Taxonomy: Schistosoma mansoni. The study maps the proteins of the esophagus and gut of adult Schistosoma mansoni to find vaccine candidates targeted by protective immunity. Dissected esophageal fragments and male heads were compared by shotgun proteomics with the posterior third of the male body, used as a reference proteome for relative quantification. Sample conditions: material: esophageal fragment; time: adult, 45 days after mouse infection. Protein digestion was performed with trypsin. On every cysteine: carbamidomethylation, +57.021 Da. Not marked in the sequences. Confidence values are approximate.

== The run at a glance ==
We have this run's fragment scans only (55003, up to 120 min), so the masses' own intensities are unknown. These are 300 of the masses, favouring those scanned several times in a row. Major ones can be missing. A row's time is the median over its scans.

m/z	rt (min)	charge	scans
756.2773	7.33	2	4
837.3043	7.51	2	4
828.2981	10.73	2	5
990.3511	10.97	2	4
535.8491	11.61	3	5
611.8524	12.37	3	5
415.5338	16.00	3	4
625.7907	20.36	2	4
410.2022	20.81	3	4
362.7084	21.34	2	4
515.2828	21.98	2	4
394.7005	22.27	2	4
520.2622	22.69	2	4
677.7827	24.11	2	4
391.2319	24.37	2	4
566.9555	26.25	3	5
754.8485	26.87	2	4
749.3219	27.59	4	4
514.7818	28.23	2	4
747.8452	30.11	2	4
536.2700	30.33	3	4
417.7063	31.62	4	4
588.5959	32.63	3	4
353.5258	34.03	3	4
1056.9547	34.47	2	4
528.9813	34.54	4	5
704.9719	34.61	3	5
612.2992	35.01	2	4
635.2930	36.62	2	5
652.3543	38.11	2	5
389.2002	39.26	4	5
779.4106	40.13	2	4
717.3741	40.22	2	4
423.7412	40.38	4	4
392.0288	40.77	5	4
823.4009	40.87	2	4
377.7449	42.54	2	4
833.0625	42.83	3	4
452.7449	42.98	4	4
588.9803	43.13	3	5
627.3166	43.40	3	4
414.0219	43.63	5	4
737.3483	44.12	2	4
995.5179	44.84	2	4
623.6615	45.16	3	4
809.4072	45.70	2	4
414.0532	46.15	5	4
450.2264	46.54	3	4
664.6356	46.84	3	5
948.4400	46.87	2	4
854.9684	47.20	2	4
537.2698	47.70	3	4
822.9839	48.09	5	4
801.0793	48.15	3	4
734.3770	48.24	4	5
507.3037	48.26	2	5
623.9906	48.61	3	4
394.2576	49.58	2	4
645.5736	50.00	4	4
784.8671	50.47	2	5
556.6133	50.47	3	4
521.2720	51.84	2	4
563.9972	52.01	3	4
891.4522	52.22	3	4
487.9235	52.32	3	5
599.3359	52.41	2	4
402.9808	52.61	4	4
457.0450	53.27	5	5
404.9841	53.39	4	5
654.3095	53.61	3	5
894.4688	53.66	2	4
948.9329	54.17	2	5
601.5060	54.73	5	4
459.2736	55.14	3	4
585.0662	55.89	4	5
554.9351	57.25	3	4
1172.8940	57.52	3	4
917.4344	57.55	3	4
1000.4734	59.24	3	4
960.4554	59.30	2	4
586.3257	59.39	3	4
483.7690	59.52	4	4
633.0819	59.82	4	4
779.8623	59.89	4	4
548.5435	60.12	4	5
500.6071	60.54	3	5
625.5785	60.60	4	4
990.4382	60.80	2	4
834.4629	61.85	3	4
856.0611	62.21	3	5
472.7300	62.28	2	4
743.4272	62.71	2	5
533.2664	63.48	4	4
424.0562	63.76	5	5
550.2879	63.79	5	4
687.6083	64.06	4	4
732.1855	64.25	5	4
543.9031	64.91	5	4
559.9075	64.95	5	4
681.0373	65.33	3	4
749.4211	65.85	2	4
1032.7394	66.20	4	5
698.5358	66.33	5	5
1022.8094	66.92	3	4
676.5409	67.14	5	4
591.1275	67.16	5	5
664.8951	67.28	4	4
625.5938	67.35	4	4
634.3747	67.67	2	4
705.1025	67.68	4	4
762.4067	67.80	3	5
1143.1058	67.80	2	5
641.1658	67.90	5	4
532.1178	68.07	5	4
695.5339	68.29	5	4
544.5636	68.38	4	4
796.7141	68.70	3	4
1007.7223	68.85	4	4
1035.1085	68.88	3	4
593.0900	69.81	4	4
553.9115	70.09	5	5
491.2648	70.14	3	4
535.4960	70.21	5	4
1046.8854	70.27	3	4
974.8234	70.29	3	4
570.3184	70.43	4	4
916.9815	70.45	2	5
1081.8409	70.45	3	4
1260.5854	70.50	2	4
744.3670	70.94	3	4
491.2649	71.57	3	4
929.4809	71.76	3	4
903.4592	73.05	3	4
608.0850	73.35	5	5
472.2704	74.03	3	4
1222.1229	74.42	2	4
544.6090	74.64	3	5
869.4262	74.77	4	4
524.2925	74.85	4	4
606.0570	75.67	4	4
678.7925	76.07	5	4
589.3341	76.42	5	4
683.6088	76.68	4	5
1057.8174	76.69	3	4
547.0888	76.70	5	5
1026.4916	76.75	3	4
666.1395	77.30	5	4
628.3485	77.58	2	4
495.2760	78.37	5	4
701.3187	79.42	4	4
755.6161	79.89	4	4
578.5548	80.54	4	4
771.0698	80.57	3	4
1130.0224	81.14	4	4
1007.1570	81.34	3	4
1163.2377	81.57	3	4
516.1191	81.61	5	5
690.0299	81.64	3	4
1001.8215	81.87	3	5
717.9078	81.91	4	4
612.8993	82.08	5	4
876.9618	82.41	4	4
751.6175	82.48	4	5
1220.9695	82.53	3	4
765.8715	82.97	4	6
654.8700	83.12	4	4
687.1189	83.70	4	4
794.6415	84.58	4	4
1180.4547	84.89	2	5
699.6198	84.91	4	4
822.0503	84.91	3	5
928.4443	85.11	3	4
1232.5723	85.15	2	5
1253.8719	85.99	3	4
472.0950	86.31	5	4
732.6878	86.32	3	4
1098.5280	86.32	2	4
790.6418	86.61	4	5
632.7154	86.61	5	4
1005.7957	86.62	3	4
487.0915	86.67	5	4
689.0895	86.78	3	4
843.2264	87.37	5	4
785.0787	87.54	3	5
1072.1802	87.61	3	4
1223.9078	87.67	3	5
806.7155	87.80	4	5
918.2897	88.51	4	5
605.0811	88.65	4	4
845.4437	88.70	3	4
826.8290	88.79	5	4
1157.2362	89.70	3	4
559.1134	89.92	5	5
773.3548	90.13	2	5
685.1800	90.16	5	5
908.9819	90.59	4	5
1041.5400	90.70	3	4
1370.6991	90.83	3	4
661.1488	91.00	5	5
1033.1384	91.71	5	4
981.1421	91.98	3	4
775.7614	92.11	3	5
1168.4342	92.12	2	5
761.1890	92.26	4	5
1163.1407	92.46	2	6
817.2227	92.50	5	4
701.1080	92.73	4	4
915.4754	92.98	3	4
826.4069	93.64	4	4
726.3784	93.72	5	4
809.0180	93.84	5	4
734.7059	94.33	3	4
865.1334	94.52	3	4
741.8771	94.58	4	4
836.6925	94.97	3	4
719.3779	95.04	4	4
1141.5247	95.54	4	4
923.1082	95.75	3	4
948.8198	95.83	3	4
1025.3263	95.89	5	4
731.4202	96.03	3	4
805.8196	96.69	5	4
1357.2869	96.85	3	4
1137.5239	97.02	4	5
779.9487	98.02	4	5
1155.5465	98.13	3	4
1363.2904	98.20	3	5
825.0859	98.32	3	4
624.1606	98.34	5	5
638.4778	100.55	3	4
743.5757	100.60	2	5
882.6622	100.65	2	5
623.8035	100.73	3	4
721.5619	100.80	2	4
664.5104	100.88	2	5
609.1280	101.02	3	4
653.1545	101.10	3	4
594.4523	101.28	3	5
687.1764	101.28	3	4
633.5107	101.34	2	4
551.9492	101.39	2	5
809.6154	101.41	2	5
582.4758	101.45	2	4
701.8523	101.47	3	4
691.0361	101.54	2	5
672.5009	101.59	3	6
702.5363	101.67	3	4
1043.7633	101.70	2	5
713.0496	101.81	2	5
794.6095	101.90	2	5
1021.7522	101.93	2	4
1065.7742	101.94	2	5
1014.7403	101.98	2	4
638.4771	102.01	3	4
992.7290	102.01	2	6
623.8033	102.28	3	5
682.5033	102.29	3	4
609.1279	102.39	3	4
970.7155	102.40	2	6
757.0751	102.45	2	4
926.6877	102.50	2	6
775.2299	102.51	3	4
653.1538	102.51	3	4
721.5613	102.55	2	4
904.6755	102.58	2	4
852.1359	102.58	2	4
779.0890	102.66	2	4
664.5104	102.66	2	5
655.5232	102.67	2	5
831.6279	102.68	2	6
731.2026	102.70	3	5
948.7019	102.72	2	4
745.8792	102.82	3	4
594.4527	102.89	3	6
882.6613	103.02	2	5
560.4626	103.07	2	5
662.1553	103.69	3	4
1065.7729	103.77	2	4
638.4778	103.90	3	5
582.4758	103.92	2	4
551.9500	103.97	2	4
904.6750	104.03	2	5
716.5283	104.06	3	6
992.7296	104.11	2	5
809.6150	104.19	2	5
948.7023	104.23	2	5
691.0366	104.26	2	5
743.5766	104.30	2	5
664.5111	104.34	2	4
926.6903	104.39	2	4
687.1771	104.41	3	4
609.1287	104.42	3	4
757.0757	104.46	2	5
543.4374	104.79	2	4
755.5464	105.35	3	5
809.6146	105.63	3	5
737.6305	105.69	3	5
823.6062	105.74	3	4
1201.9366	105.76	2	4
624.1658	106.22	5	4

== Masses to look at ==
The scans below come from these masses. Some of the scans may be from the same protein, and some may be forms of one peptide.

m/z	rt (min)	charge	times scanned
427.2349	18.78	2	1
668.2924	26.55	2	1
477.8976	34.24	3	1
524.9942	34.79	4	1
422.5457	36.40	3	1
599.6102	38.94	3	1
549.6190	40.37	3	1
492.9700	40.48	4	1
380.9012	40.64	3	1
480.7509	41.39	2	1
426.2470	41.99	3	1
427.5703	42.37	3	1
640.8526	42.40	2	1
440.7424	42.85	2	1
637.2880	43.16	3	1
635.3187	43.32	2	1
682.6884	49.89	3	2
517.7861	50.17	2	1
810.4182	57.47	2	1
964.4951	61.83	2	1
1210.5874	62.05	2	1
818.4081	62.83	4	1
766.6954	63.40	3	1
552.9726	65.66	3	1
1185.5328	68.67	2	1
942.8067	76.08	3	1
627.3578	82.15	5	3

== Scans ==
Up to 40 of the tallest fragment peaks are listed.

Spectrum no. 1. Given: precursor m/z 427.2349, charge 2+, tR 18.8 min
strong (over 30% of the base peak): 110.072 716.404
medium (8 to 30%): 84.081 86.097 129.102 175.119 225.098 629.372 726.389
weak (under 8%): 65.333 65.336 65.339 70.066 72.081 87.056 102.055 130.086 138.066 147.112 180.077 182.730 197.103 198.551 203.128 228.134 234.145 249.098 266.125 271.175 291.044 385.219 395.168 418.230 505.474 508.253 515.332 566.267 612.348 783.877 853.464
Assignments:
175.119	y1
515.332	y4
629.372	y5
716.404	y6
225.098	b2
566.267	b5
271.175	y2-NH3
385.219	y3-NH3
612.348	y5-NH3
197.103	a2
418.230	prec-H2O 2+
853.464	prec
228.134	internal NI
86.097	Imm-L/I
87.056	Imm-N
110.072	Imm-H
Rank 1: HSNINIR
Chance of being right: 99%
From: Ras-associating domain-containing protein (A0A3Q0KLT4)

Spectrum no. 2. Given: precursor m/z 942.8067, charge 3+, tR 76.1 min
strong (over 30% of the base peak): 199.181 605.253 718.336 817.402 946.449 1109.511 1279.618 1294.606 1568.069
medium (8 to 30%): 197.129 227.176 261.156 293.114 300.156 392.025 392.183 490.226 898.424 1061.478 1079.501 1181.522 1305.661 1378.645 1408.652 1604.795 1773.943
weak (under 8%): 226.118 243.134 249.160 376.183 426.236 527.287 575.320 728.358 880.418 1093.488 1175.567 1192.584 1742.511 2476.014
Assignments:
261.156	y2
376.183	y3
490.226	y4
605.253	y5
718.336	y6
817.402	y7
946.449	y8
1109.511	y9
1279.618	y11
1408.652	y12
227.176	b2
1305.661	b12
1079.501	y19-NH3 2+
199.181	a2
243.134	internal IE
293.114	internal YE
300.156	internal IEG
392.183	internal YEV
426.236	internal PLSQ
Rank 1: LIPLSQTSNSTYIEGIYEVIDNDNK
Chance of being right: 99%
From: Ras-associating domain-containing protein (A0A3Q0KLT4)

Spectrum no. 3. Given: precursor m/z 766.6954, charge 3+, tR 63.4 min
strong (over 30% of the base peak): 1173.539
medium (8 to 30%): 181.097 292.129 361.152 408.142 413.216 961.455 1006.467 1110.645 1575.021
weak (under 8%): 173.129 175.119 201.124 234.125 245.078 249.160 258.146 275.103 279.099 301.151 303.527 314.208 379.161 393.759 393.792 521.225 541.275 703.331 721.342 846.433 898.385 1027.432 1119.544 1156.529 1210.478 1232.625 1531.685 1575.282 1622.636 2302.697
Assignments:
413.216	y3
541.275	y4
961.455	y7
1173.539	y9
292.129	b2
379.161	b3
258.146	y2-H2O
275.103	b2-NH3
361.152	b3-H2O
173.129	internal SL-CO
201.124	internal SL
245.078	internal DE
279.099	internal YD
314.208	internal SLI
408.142	internal YDE
521.225	internal IYDE
Rank 1: YQSLIYDEIPDCFLQHEK
Chance of being right: 90%
From: Delta-like protein (A0A3Q0KFR5)
Likely also present: TAQLLCPSSWIEK/2 at m/z 766.89, with b3 301.151, y7 846.433, y8 1006.467, y9 1119.544

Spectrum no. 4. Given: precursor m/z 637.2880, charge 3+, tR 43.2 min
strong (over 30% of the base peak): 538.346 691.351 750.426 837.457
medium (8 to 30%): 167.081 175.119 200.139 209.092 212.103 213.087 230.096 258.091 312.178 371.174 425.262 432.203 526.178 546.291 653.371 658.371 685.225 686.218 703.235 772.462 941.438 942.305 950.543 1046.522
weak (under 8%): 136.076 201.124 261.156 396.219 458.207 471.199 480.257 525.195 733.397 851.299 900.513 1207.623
Assignments:
175.119	y1
312.178	y2
425.262	y3
538.346	y4
653.371	y5
750.426	y6
837.457	y7
950.543	y8
1207.623	y10
703.235	b6
733.397	y6-NH3
209.092	b2-NH3
525.195	b5-H2O
526.178	b5-NH3
685.225	b6-H2O
942.305	b8-H2O
201.124	internal LS
213.087	internal PD
230.096	internal CP-CO
258.091	internal CP
371.174	internal PCL
458.207	internal PCLS
Rank 1: QPSDDCPCLSPDIIHR
Chance of being right: 99%
From: Fragile X related 2, frx2 (A0A3Q0KCP9)

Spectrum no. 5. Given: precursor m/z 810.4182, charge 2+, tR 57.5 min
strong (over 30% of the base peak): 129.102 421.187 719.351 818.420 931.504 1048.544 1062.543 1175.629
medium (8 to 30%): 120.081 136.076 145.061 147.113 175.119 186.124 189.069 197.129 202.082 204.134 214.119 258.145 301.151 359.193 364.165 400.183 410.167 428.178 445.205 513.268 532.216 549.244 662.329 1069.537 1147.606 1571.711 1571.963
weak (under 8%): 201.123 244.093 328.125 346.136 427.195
Assignments:
147.113	y1
204.134	y2
364.165	y3
421.187	y4
549.244	y5
662.329	y6
719.351	y7
818.420	y8
931.504	y9
1062.543	y10
1175.629	y11
145.061	b2
346.136	b4
445.205	b5
129.102	y1-H2O
186.124	y2-H2O
532.216	y5-NH3
328.125	b4-H2O
427.195	b5-H2O
428.178	b5-NH3
202.082	internal SN
214.119	internal NV
301.151	internal SNV
Rank 1: GSSNVIMLVGLQGCGK
Chance of being right: 99%
From: Signal recognition particle 54 kDa protein (G4VKV4)

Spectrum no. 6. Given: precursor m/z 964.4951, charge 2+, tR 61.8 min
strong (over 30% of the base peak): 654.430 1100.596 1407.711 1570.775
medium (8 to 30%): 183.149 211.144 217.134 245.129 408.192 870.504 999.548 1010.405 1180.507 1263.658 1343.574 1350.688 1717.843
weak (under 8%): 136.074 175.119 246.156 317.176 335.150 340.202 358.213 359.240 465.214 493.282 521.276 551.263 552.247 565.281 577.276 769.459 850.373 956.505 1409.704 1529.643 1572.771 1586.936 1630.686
Assignments:
175.119	y1
246.156	y2
359.240	y3
654.430	y6
769.459	y7
870.504	y8
999.548	y9
1100.596	y10
1263.658	y11
1350.688	y12
1407.711	y13
1570.775	y14
1717.843	y15
211.144	b2
358.213	b3
521.276	b4
340.202	b3-H2O
183.149	a2
493.282	a4
217.134	internal PF-CO
245.129	internal PF
408.192	internal PFY
465.214	internal PFYG
552.247	internal PFYGS
136.074	Imm-Y
Rank 1: IPFYGSYTETDPVVIAR
Chance of being right: 99%
From: Signal recognition particle 54 kDa protein (G4VKV4)

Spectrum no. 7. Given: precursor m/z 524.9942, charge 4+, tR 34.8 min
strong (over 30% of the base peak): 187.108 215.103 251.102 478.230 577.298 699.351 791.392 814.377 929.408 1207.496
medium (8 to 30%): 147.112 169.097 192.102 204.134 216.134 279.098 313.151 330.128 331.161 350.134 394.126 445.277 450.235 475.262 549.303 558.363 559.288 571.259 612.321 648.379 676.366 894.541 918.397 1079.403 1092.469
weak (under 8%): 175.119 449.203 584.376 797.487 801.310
Assignments:
147.112	y1
204.134	y2
475.262	y4
612.321	y5
699.351	y6
814.377	y7
929.408	y8
1092.469	y9
1207.496	y10
216.134	b2
331.161	b3
478.230	b4
577.298	b5
676.366	b6
791.392	b7
187.108	y2-NH3
313.151	b3-H2O
559.288	b5-H2O
450.235	a4
549.303	a5
215.103	internal VD
251.102	internal DY-CO
279.098	internal DY
330.128	internal DVD
350.134	internal SDF
394.126	internal DYD
449.203	internal SDFV
Rank 1: KSDFVVDVDYDDSHRDGK
Chance of being right: 99%
From: Aquaporin-9 (A0A5K4F7U6)

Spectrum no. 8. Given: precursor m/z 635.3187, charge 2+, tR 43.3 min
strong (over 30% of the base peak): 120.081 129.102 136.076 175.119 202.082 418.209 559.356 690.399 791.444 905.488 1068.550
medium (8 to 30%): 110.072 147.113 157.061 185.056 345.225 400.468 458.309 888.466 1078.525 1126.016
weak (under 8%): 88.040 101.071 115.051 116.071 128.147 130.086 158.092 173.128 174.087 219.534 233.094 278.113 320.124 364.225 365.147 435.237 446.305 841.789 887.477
Assignments:
175.119	y1
345.225	y3
458.309	y4
559.356	y5
690.399	y6
791.444	y7
905.488	y8
1068.550	y9
202.082	b2
365.147	b3
158.092	y1-NH3
887.477	y8-H2O
888.466	y8-NH3
185.056	b2-NH3
174.087	a2
233.094	internal TM
278.113	internal NY
136.076	Imm-Y
Rank 1: SNYNTMTIGIR
Chance of being right: 99%
From: GPI transamidase component PIG-T (A0A5K4F8T3)

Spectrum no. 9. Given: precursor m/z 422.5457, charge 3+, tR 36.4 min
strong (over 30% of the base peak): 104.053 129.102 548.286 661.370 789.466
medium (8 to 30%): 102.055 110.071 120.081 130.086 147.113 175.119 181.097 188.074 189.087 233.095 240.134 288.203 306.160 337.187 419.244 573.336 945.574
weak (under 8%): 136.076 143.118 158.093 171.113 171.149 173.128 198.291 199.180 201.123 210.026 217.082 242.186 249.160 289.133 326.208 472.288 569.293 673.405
Assignments:
175.119	y1
306.160	y2
419.244	y3
548.286	y4
661.370	y5
789.466	y6
158.093	y1-NH3
289.133	y2-NH3
233.095	a2
189.087	internal ES-CO
217.082	internal ES
242.186	internal KL
102.055	Imm-E
104.053	Imm-M
Rank 1: MESEKLELMR
Chance of being right: 99%
From: Fragile X related 2, frx2 (A0A3Q0KCP9)

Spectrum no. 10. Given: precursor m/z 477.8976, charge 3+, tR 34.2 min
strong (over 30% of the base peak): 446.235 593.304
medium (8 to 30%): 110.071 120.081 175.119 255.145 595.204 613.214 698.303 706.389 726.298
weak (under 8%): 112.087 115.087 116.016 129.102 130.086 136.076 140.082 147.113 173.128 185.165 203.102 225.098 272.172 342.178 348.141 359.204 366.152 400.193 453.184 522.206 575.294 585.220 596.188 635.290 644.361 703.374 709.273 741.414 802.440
Assignments:
175.119	y1
272.172	y2
359.204	y3
446.235	y4
593.304	y5
706.389	y6
366.152	b3
453.184	b4
613.214	b5
726.298	b6
255.145	y2-NH3
342.178	y3-NH3
575.294	y5-H2O
802.440	y7-NH3
348.141	b3-H2O
595.204	b5-H2O
596.188	b5-NH3
709.273	b6-NH3
585.220	a5
698.303	a6
225.098	internal HS
110.071	Imm-H
112.087	Imm-R-NH3
120.081	Imm-F
Rank 1: NNHSCIIFSSPR
Chance of being right: 99%
From: Uroporphyrinogen-III synthase (A0A3Q0KIB1)

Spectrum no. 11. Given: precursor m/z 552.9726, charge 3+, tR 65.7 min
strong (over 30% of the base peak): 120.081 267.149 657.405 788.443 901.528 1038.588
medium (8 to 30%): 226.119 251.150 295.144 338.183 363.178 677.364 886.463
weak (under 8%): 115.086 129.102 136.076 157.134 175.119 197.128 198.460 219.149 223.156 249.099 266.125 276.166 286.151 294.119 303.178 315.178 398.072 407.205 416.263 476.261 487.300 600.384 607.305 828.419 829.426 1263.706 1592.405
Assignments:
175.119	y1
303.178	y3
416.263	y4
487.300	y5
600.384	y6
657.405	y7
788.443	y8
901.528	y9
1038.588	y10
1263.706	y12
295.144	b2
286.151	y3-NH3
267.149	a2
197.128	internal VP
223.156	internal HL-CO
226.119	internal PQ
251.150	internal HL
266.125	internal QH
363.178	internal PQH
476.261	internal PQHL
607.305	internal PQHLM
120.081	Imm-F
Rank 1: FFVPQHLMGLAIGAR
Chance of being right: 99%
From: Fragile X related 2, frx2 (A0A3Q0KCP9)

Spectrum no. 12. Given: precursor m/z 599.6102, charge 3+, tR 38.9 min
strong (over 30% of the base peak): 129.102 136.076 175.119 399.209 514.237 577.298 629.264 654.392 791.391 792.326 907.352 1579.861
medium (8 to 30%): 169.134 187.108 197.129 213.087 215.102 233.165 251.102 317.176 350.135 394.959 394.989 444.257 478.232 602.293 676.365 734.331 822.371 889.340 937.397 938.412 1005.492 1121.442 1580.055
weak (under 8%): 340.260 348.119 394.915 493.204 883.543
Against scan 7, this peptide measures about 300.14 Da lighter. The peaks in common include scan 7's b4, b5, b6 and b7. Moved by the same mass: scan 7's y4 to 175.119 (y1 here), y6 to 399.209 (y3 here), y7 to 514.237 (y4 here), y8 to 629.264 (y5 here), y9 to 792.326 (y6 here).
Assignments:
175.119	y1
399.209	y3
514.237	y4
629.264	y5
792.326	y6
907.352	y7
1121.442	y9
478.232	b4
577.298	b5
676.365	b6
791.391	b7
1005.492	b9
889.340	y7-H2O
187.108	internal VD-CO
215.102	internal VD
350.135	internal SDF
136.076	Imm-Y
Rank 1: KSDFVVDVDYDDSHR
Chance of being right: 99%
From: Aquaporin-9 (A0A5K4F7U6)

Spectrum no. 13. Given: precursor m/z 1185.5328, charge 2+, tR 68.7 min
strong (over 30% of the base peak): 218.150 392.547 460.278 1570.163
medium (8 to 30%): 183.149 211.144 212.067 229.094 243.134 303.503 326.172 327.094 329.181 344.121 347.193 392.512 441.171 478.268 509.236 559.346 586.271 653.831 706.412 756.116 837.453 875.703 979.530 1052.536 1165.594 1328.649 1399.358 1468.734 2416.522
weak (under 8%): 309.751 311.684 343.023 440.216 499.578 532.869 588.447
Assignments:
218.150	y2
347.193	y3
460.278	y4
559.346	y5
706.412	y6
837.453	y7
979.530	y9
1165.594	y11
1328.649	y12
229.094	b2
344.121	b3
441.171	b4
329.181	y3-H2O
212.067	b2-NH3
327.094	b3-NH3
326.172	internal DPI
440.216	internal NDPI
Rank 1: NNDPIDNSGDYGEAAMFVIEAK
Chance of being right: 99%
From: Fragile X related 2, frx2 (A0A3Q0KCP9)

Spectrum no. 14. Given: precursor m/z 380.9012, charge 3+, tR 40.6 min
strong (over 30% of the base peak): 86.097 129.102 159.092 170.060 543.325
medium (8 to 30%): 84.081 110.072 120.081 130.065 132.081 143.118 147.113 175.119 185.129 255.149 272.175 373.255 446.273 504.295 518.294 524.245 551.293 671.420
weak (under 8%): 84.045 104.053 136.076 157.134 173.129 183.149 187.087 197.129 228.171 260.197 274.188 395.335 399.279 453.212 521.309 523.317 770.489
Assignments:
175.119	y1
446.273	y4
543.325	y5
671.420	y6
770.489	y7
272.175	a2
157.134	internal LA-CO
185.129	internal LA
228.171	internal VK
84.081	Imm-K-NH3
86.097	Imm-L/I
159.092	Imm-W
Rank 1: WLAVKPSLAR
Chance of being right: 99%
From: GPI transamidase component PIG-T (A0A5K4F8T3)
Likely also present: SLHDAIMVVR/3 at m/z 380.88, with y2 274.188, y3 373.255, b4 453.212, y4 504.295, b5 524.245

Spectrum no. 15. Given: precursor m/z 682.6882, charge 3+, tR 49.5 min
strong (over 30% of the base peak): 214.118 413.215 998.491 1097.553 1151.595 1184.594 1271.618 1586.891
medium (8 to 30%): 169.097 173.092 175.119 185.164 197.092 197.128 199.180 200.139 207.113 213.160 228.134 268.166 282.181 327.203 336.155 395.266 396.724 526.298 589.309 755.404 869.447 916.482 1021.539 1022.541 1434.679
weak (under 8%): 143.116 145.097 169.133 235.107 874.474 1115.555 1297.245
Assignments:
413.215	y3
207.113	y3 2+
526.298	y4
755.404	y6
869.447	y7
998.491	y8
1097.553	y9
1184.594	y10
1271.618	y11
1434.679	y12
214.118	b2
327.203	b3
197.092	b2-NH3
145.097	internal TA-CO
173.092	internal TA
200.139	internal NI-CO
228.134	internal NI
235.107	internal AY
336.155	internal TAY
Rank 1: VNIITAYSSVENTQLHEK
Chance of being right: 99%
From: Uroporphyrinogen-III synthase (A0A3Q0KIB1)

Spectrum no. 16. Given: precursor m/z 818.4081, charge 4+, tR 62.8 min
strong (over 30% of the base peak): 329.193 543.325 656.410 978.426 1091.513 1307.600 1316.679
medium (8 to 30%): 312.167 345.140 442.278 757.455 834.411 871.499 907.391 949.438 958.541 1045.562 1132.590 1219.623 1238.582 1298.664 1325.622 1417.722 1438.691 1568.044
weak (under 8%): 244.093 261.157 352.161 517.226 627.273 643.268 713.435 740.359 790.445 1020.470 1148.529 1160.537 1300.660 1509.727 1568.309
Assignments:
329.193	y3
442.278	y4
543.325	y5
656.410	y6
757.455	y7
871.499	y8
958.541	y9
1045.562	y10
1132.590	y11
1219.623	y12
1316.679	y13
1417.722	y14
352.161	b3
907.391	b9
978.426	b10
1091.513	b11
1238.582	b12
1325.622	b13
1438.691	b14
1509.727	b15
312.167	y3-NH3
1298.664	y13-H2O
1307.600	b13-H2O
1148.529	b23-NH3 2+
244.093	internal DQ
Rank 1: DVHPGQSGEALFSIATDQTPSSSSNTITLPGR
Chance of being right: 90%
From: Fragile X related 2, frx2 (A0A3Q0KCP9)
Likely also present: SQELSSLMACSIQADPNTFEAR/3 at m/z 819.05, with b3 345.140, y7 834.411, y8 949.438, y9 1020.470

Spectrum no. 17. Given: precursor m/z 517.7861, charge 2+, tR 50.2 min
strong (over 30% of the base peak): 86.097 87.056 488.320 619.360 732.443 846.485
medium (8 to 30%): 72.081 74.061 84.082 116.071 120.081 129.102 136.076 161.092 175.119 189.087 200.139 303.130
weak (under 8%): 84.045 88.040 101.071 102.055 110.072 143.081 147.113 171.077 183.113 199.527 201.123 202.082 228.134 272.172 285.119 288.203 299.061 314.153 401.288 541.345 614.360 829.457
Assignments:
175.119	y1
288.203	y2
401.288	y3
488.320	y4
619.360	y5
732.443	y6
846.485	y7
189.087	b2
303.130	b3
829.457	y7-NH3
171.077	b2-H2O
285.119	b3-H2O
74.061	a1
161.092	a2
183.113	internal SI-H2O
200.139	internal NI-CO
201.123	internal SI
202.082	internal SN
228.134	internal NI
86.097	Imm-L/I
87.056	Imm-N
Rank 1: TSNIMSIIR
Chance of being right: 99%
From: Fragile X related 2, frx2 (A0A3Q0KCP9)

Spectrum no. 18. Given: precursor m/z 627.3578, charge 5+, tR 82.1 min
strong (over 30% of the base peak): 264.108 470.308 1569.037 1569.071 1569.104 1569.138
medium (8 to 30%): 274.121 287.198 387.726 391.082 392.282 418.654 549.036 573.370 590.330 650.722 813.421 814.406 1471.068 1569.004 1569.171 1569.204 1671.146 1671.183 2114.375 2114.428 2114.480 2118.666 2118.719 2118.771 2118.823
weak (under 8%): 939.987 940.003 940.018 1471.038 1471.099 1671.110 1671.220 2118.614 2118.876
Assignments: none made
Rank 1: no peptide assigned

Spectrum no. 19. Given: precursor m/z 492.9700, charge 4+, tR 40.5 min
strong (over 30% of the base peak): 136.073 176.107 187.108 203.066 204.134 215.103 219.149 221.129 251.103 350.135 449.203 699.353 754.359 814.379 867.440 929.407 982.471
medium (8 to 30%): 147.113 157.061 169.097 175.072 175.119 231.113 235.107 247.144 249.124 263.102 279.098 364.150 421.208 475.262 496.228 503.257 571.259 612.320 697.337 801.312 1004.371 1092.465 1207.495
Against scan 7, the neutral mass is about 128.10 Da lighter. The peaks in common include that scan's y2, y4, y5, y6, y7, y8, y9 and y10. Moved by the same mass: that scan's b3 to 203.066 (b2 here), b4 to 350.135 (b3 here), b5 to 449.203 (b4 here).
Assignments:
147.113	y1
204.134	y2
475.262	y4
612.320	y5
699.353	y6
814.379	y7
929.407	y8
1092.465	y9
1207.495	y10
203.066	b2
350.135	b3
449.203	b4
187.108	y2-NH3
175.072	a2
421.208	a4
215.103	internal VD
219.149	internal FV-CO
235.107	internal DF-CO
247.144	internal FV
251.103	internal DY-CO
263.102	internal DF
279.098	internal DY
496.228	internal DSHR
136.073	Imm-Y
Rank 1: SDFVVDVDYDDSHRDGK
Chance of being right: 99%
From: Aquaporin-9 (A0A5K4F7U6)
Likely also present: FTTFDLGGHEQAR/3 at m/z 493.57, with y1 175.119, b2 249.124, y4 503.257, y6 697.337, y7 754.359, y8 867.440, y9 982.471

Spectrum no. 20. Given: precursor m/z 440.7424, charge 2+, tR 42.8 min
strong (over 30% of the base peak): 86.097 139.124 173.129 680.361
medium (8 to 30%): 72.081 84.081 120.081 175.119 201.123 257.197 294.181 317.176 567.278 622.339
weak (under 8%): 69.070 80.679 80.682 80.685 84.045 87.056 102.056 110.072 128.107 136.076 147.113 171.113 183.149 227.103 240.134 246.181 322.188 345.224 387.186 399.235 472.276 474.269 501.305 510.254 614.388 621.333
Assignments:
147.113	y1
294.181	y2
510.254	y4
567.278	y5
680.361	y6
201.123	b2
173.129	a2
171.113	internal LG
387.186	internal LGSE
84.045	Imm-E-H2O
84.081	Imm-K-NH3
86.097	Imm-L/I
102.056	Imm-E
120.081	Imm-F
Rank 1: SILGSEFK
Chance of being right: 99%
From: GPI transamidase component PIG-T (A0A5K4F8T3)

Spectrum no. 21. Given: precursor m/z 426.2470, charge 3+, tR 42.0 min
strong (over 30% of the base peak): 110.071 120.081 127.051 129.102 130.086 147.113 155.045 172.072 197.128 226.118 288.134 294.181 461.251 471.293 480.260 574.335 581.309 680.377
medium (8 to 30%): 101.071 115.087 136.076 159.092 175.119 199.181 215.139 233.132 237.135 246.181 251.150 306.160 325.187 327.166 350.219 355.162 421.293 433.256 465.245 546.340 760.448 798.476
Assignments:
147.113	y1
246.181	y2
471.293	y4
798.476	y7
129.102	y1-H2O
130.086	y1-NH3
461.251	b4-H2O
215.139	a2
325.187	internal PQV
350.219	internal LVH
465.245	internal HLVD
101.071	Imm-Q
110.071	Imm-H
Rank 1: ELVHLVDPQVK
Chance of being right: 99%
From: Signal recognition particle 54 kDa protein (G4VKV4)

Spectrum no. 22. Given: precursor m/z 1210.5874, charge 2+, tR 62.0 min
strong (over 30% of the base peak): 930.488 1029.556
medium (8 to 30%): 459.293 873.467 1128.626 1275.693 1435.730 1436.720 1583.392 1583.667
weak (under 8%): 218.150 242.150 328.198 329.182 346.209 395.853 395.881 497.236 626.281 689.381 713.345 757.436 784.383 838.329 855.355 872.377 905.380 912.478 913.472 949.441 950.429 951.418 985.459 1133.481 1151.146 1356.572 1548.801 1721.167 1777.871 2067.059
Assignments:
218.150	y2
346.209	y3
459.293	y4
689.381	y6
873.467	y8
930.488	y9
1029.556	y10
1128.626	y11
1275.693	y12
1435.730	y13
1548.801	y14
1777.871	y16
242.150	b3
872.377	b9
985.459	b10
328.198	y3-H2O
329.182	y3-NH3
912.478	y9-H2O
497.236	b6-NH3
626.281	b7-NH3
855.355	b9-NH3
Rank 1: AGLTGNENDLCFVVGPSTELQAK
Chance of being right: 99%
From: Uroporphyrinogen-III synthase (A0A3Q0KIB1)

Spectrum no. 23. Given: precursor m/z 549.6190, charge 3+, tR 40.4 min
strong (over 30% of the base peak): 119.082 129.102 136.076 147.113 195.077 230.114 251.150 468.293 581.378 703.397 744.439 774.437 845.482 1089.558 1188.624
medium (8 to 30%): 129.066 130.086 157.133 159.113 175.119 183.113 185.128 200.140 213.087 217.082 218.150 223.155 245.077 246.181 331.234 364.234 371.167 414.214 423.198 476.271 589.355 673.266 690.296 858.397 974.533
Assignments:
147.113	y1
218.150	y2
331.234	y3
468.293	y4
581.378	y5
744.439	y6
845.482	y7
974.533	y8
1089.558	y9
1188.624	y10
230.114	b2
129.102	y1-H2O
130.086	y1-NH3
200.140	y2-H2O
213.087	b2-NH3
217.082	internal DE-CO
223.155	internal LH-CO
245.077	internal DE
251.150	internal LH
364.234	internal LHL
414.214	internal YLH
136.076	Imm-Y
Rank 1: TQTQVDETYLHLAK
Chance of being right: 99%
From: Ras-associating domain-containing protein (A0A3Q0KLT4)
Likely also present: LADEEDQAANLTEVK/3 at m/z 549.27, with b2 185.128, y2 246.181, y4 476.271, y5 589.355, b6 673.266, y6 703.397, y7 774.437

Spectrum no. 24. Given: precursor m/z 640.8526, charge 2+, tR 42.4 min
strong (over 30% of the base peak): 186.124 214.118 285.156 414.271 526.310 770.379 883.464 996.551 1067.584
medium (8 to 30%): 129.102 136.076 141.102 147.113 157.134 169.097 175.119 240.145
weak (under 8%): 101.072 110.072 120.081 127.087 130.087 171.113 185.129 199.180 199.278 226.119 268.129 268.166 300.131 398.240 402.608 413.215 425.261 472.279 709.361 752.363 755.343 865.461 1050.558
Assignments:
175.119	y1
425.261	y3
526.310	y4
770.379	y6
883.464	y7
996.551	y8
1067.584	y9
214.118	b2
285.156	b3
398.240	b4
752.363	y6-H2O
865.461	y7-H2O
1050.558	y9-NH3
268.129	b3-NH3
186.124	a2
157.134	internal AL-CO
171.113	internal VA
185.129	internal AL
110.072	Imm-H
Rank 1: NVALLEDTHLR
Chance of being right: 99%
From: Fragile X related 2, frx2 (A0A3Q0KCP9)

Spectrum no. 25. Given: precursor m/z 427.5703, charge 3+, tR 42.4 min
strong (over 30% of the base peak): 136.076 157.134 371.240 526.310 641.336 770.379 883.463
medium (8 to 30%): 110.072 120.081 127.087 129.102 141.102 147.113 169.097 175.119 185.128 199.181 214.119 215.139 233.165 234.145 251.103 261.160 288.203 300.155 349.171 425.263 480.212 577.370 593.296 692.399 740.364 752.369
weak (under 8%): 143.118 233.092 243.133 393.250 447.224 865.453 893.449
The same neutral mass as scan 24, in a different charge state and at about the same time. Recurring here: scan 24's b2, y1, y3, y4, y6 and y7.
Assignments:
175.119	y1
288.203	y2
425.263	y3
526.310	y4
641.336	y5
770.379	y6
883.463	y7
214.119	b2
752.369	y6-H2O
865.453	y7-H2O
157.134	internal AL-CO
185.128	internal AL
215.139	internal LE-CO
243.133	internal LE
110.072	Imm-H
Rank 1: NVALLEDTHLR
Chance of being right: 99%
From: Fragile X related 2, frx2 (A0A3Q0KCP9)

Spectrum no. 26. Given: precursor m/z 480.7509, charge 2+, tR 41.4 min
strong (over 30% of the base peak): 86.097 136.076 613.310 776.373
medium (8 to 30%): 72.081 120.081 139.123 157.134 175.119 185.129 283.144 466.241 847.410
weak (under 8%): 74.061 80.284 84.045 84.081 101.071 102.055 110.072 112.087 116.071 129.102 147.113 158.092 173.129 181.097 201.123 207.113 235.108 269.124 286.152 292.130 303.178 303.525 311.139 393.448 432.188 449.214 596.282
Assignments:
175.119	y1
303.178	y2
466.241	y3
613.310	y4
776.373	y5
847.410	y6
185.129	b2
158.092	y1-NH3
286.152	y2-NH3
449.214	y3-NH3
596.282	y4-NH3
157.134	a2
207.113	internal AY-CO
235.108	internal AY
283.144	internal YF-CO
292.130	internal YQ
311.139	internal YF
84.045	Imm-Q-NH3
86.097	Imm-L/I
101.071	Imm-Q
112.087	Imm-R-NH3
120.081	Imm-F
136.076	Imm-Y
Rank 1: LAYFYQR
Chance of being right: 99%
From: Signal recognition particle 54 kDa protein (G4VKV4)

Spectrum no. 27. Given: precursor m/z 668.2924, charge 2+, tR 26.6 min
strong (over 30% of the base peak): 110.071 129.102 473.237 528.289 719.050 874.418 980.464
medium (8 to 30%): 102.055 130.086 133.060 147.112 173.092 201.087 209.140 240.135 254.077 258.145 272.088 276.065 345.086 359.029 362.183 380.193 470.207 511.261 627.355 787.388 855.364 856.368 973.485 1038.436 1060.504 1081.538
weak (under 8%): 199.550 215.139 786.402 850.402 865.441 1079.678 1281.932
Assignments:
528.289	y4
627.355	y5
787.388	y6
874.418	y7
973.485	y8
276.065	b2
511.261	y4-NH3
345.086	b3-H2O
Rank 1: DCSVSCVPQQR
Chance of being right: 99%
From: Delta-like protein (A0A3Q0KFR5)
Likely also present: GVTVDTYKPGDGK/2 at m/z 668.84, with y1 147.112, b3 258.145, y5 473.237, y8 865.441, y9 980.464

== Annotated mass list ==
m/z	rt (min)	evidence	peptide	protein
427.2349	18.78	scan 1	HSNINIR	Ras-associating domain-containing protein (A0A3Q0KLT4)
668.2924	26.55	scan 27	DCSVSCVPQQR	Delta-like protein (A0A3Q0KFR5)
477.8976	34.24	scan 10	NNHSCIIFSSPR	Uroporphyrinogen-III synthase (A0A3Q0KIB1)
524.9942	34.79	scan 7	KSDFVVDVDYDDSHRDGK	Aquaporin-9 (A0A5K4F7U6)
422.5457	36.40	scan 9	MESEKLELMR	Fragile X related 2, frx2 (A0A3Q0KCP9)
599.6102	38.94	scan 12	KSDFVVDVDYDDSHR	Aquaporin-9 (A0A5K4F7U6)
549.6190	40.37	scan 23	TQTQVDETYLHLAK	Ras-associating domain-containing protein (A0A3Q0KLT4)
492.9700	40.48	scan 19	SDFVVDVDYDDSHRDGK	Aquaporin-9 (A0A5K4F7U6)
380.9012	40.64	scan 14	WLAVKPSLAR	GPI transamidase component PIG-T (A0A5K4F8T3)
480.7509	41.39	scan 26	LAYFYQR	Signal recognition particle 54 kDa protein (G4VKV4)
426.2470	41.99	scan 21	ELVHLVDPQVK	Signal recognition particle 54 kDa protein (G4VKV4)
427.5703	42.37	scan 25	NVALLEDTHLR	Fragile X related 2, frx2 (A0A3Q0KCP9)
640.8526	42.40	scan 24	NVALLEDTHLR	Fragile X related 2, frx2 (A0A3Q0KCP9)
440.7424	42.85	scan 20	SILGSEFK	GPI transamidase component PIG-T (A0A5K4F8T3)
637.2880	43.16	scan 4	QPSDDCPCLSPDIIHR	Fragile X related 2, frx2 (A0A3Q0KCP9)
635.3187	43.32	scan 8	SNYNTMTIGIR	GPI transamidase component PIG-T (A0A5K4F8T3)
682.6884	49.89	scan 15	VNIITAYSSVENTQLHEK	Uroporphyrinogen-III synthase (A0A3Q0KIB1)
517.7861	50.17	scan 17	TSNIMSIIR	Fragile X related 2, frx2 (A0A3Q0KCP9)
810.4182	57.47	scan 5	GSSNVIMLVGLQGCGK	Signal recognition particle 54 kDa protein (G4VKV4)
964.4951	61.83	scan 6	IPFYGSYTETDPVVIAR	Signal recognition particle 54 kDa protein (G4VKV4)
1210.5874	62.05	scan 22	AGLTGNENDLCFVVGPSTELQAK	Uroporphyrinogen-III synthase (A0A3Q0KIB1)
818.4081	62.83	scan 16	DVHPGQSGEALFSIATDQTPSSSSNTITLPGR	Fragile X related 2, frx2 (A0A3Q0KCP9)
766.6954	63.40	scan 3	YQSLIYDEIPDCFLQHEK	Delta-like protein (A0A3Q0KFR5)
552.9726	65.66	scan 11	FFVPQHLMGLAIGAR	Fragile X related 2, frx2 (A0A3Q0KCP9)
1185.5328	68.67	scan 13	NNDPIDNSGDYGEAAMFVIEAK	Fragile X related 2, frx2 (A0A3Q0KCP9)
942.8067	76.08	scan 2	LIPLSQTSNSTYIEGIYEVIDNDNK	Ras-associating domain-containing protein (A0A3Q0KLT4)
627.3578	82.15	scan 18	not assigned	-

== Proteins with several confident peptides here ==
- Scans 1, 2 and 23: 3 peptides of Ras-associating domain-containing protein (A0A3Q0KLT4). These scans cover residues 79-85, 104-128 and 186-199 of its 236 residues.
- Scans 3 and 27: 2 peptides of Delta-like protein (A0A3Q0KFR5). These scans cover residues 190-200 and 515-532 of its 617 residues.
- Scans 4, 9, 11, 13, 16, 17, 24 and 25: 7 peptides of Fragile X related 2, frx2 (A0A3Q0KCP9). These scans cover residues 53-84, 161-176, 229-239, 289-303, 331-352, 386-394 and 490-499 of its 777 residues.
- Scans 5, 6, 21 and 26: 4 peptides of Signal recognition particle 54 kDa protein (G4VKV4). These scans cover residues 82-92, 99-114, 121-127 and 157-173 of its 538 residues.
- Scans 7, 12 and 19: 3 peptides of Aquaporin-9 (A0A5K4F7U6). These scans cover residues 279-296 of its 304 residues.
- Scans 8, 14 and 20: 3 peptides of GPI transamidase component PIG-T (A0A5K4F8T3). These scans cover residues 209-219, 259-266 and 402-411 of its 600 residues.
- Scans 10, 15 and 22: 3 peptides of Uroporphyrinogen-III synthase (A0A3Q0KIB1). These scans cover residues 55-66, 74-96 and 152-169 of its 250 residues.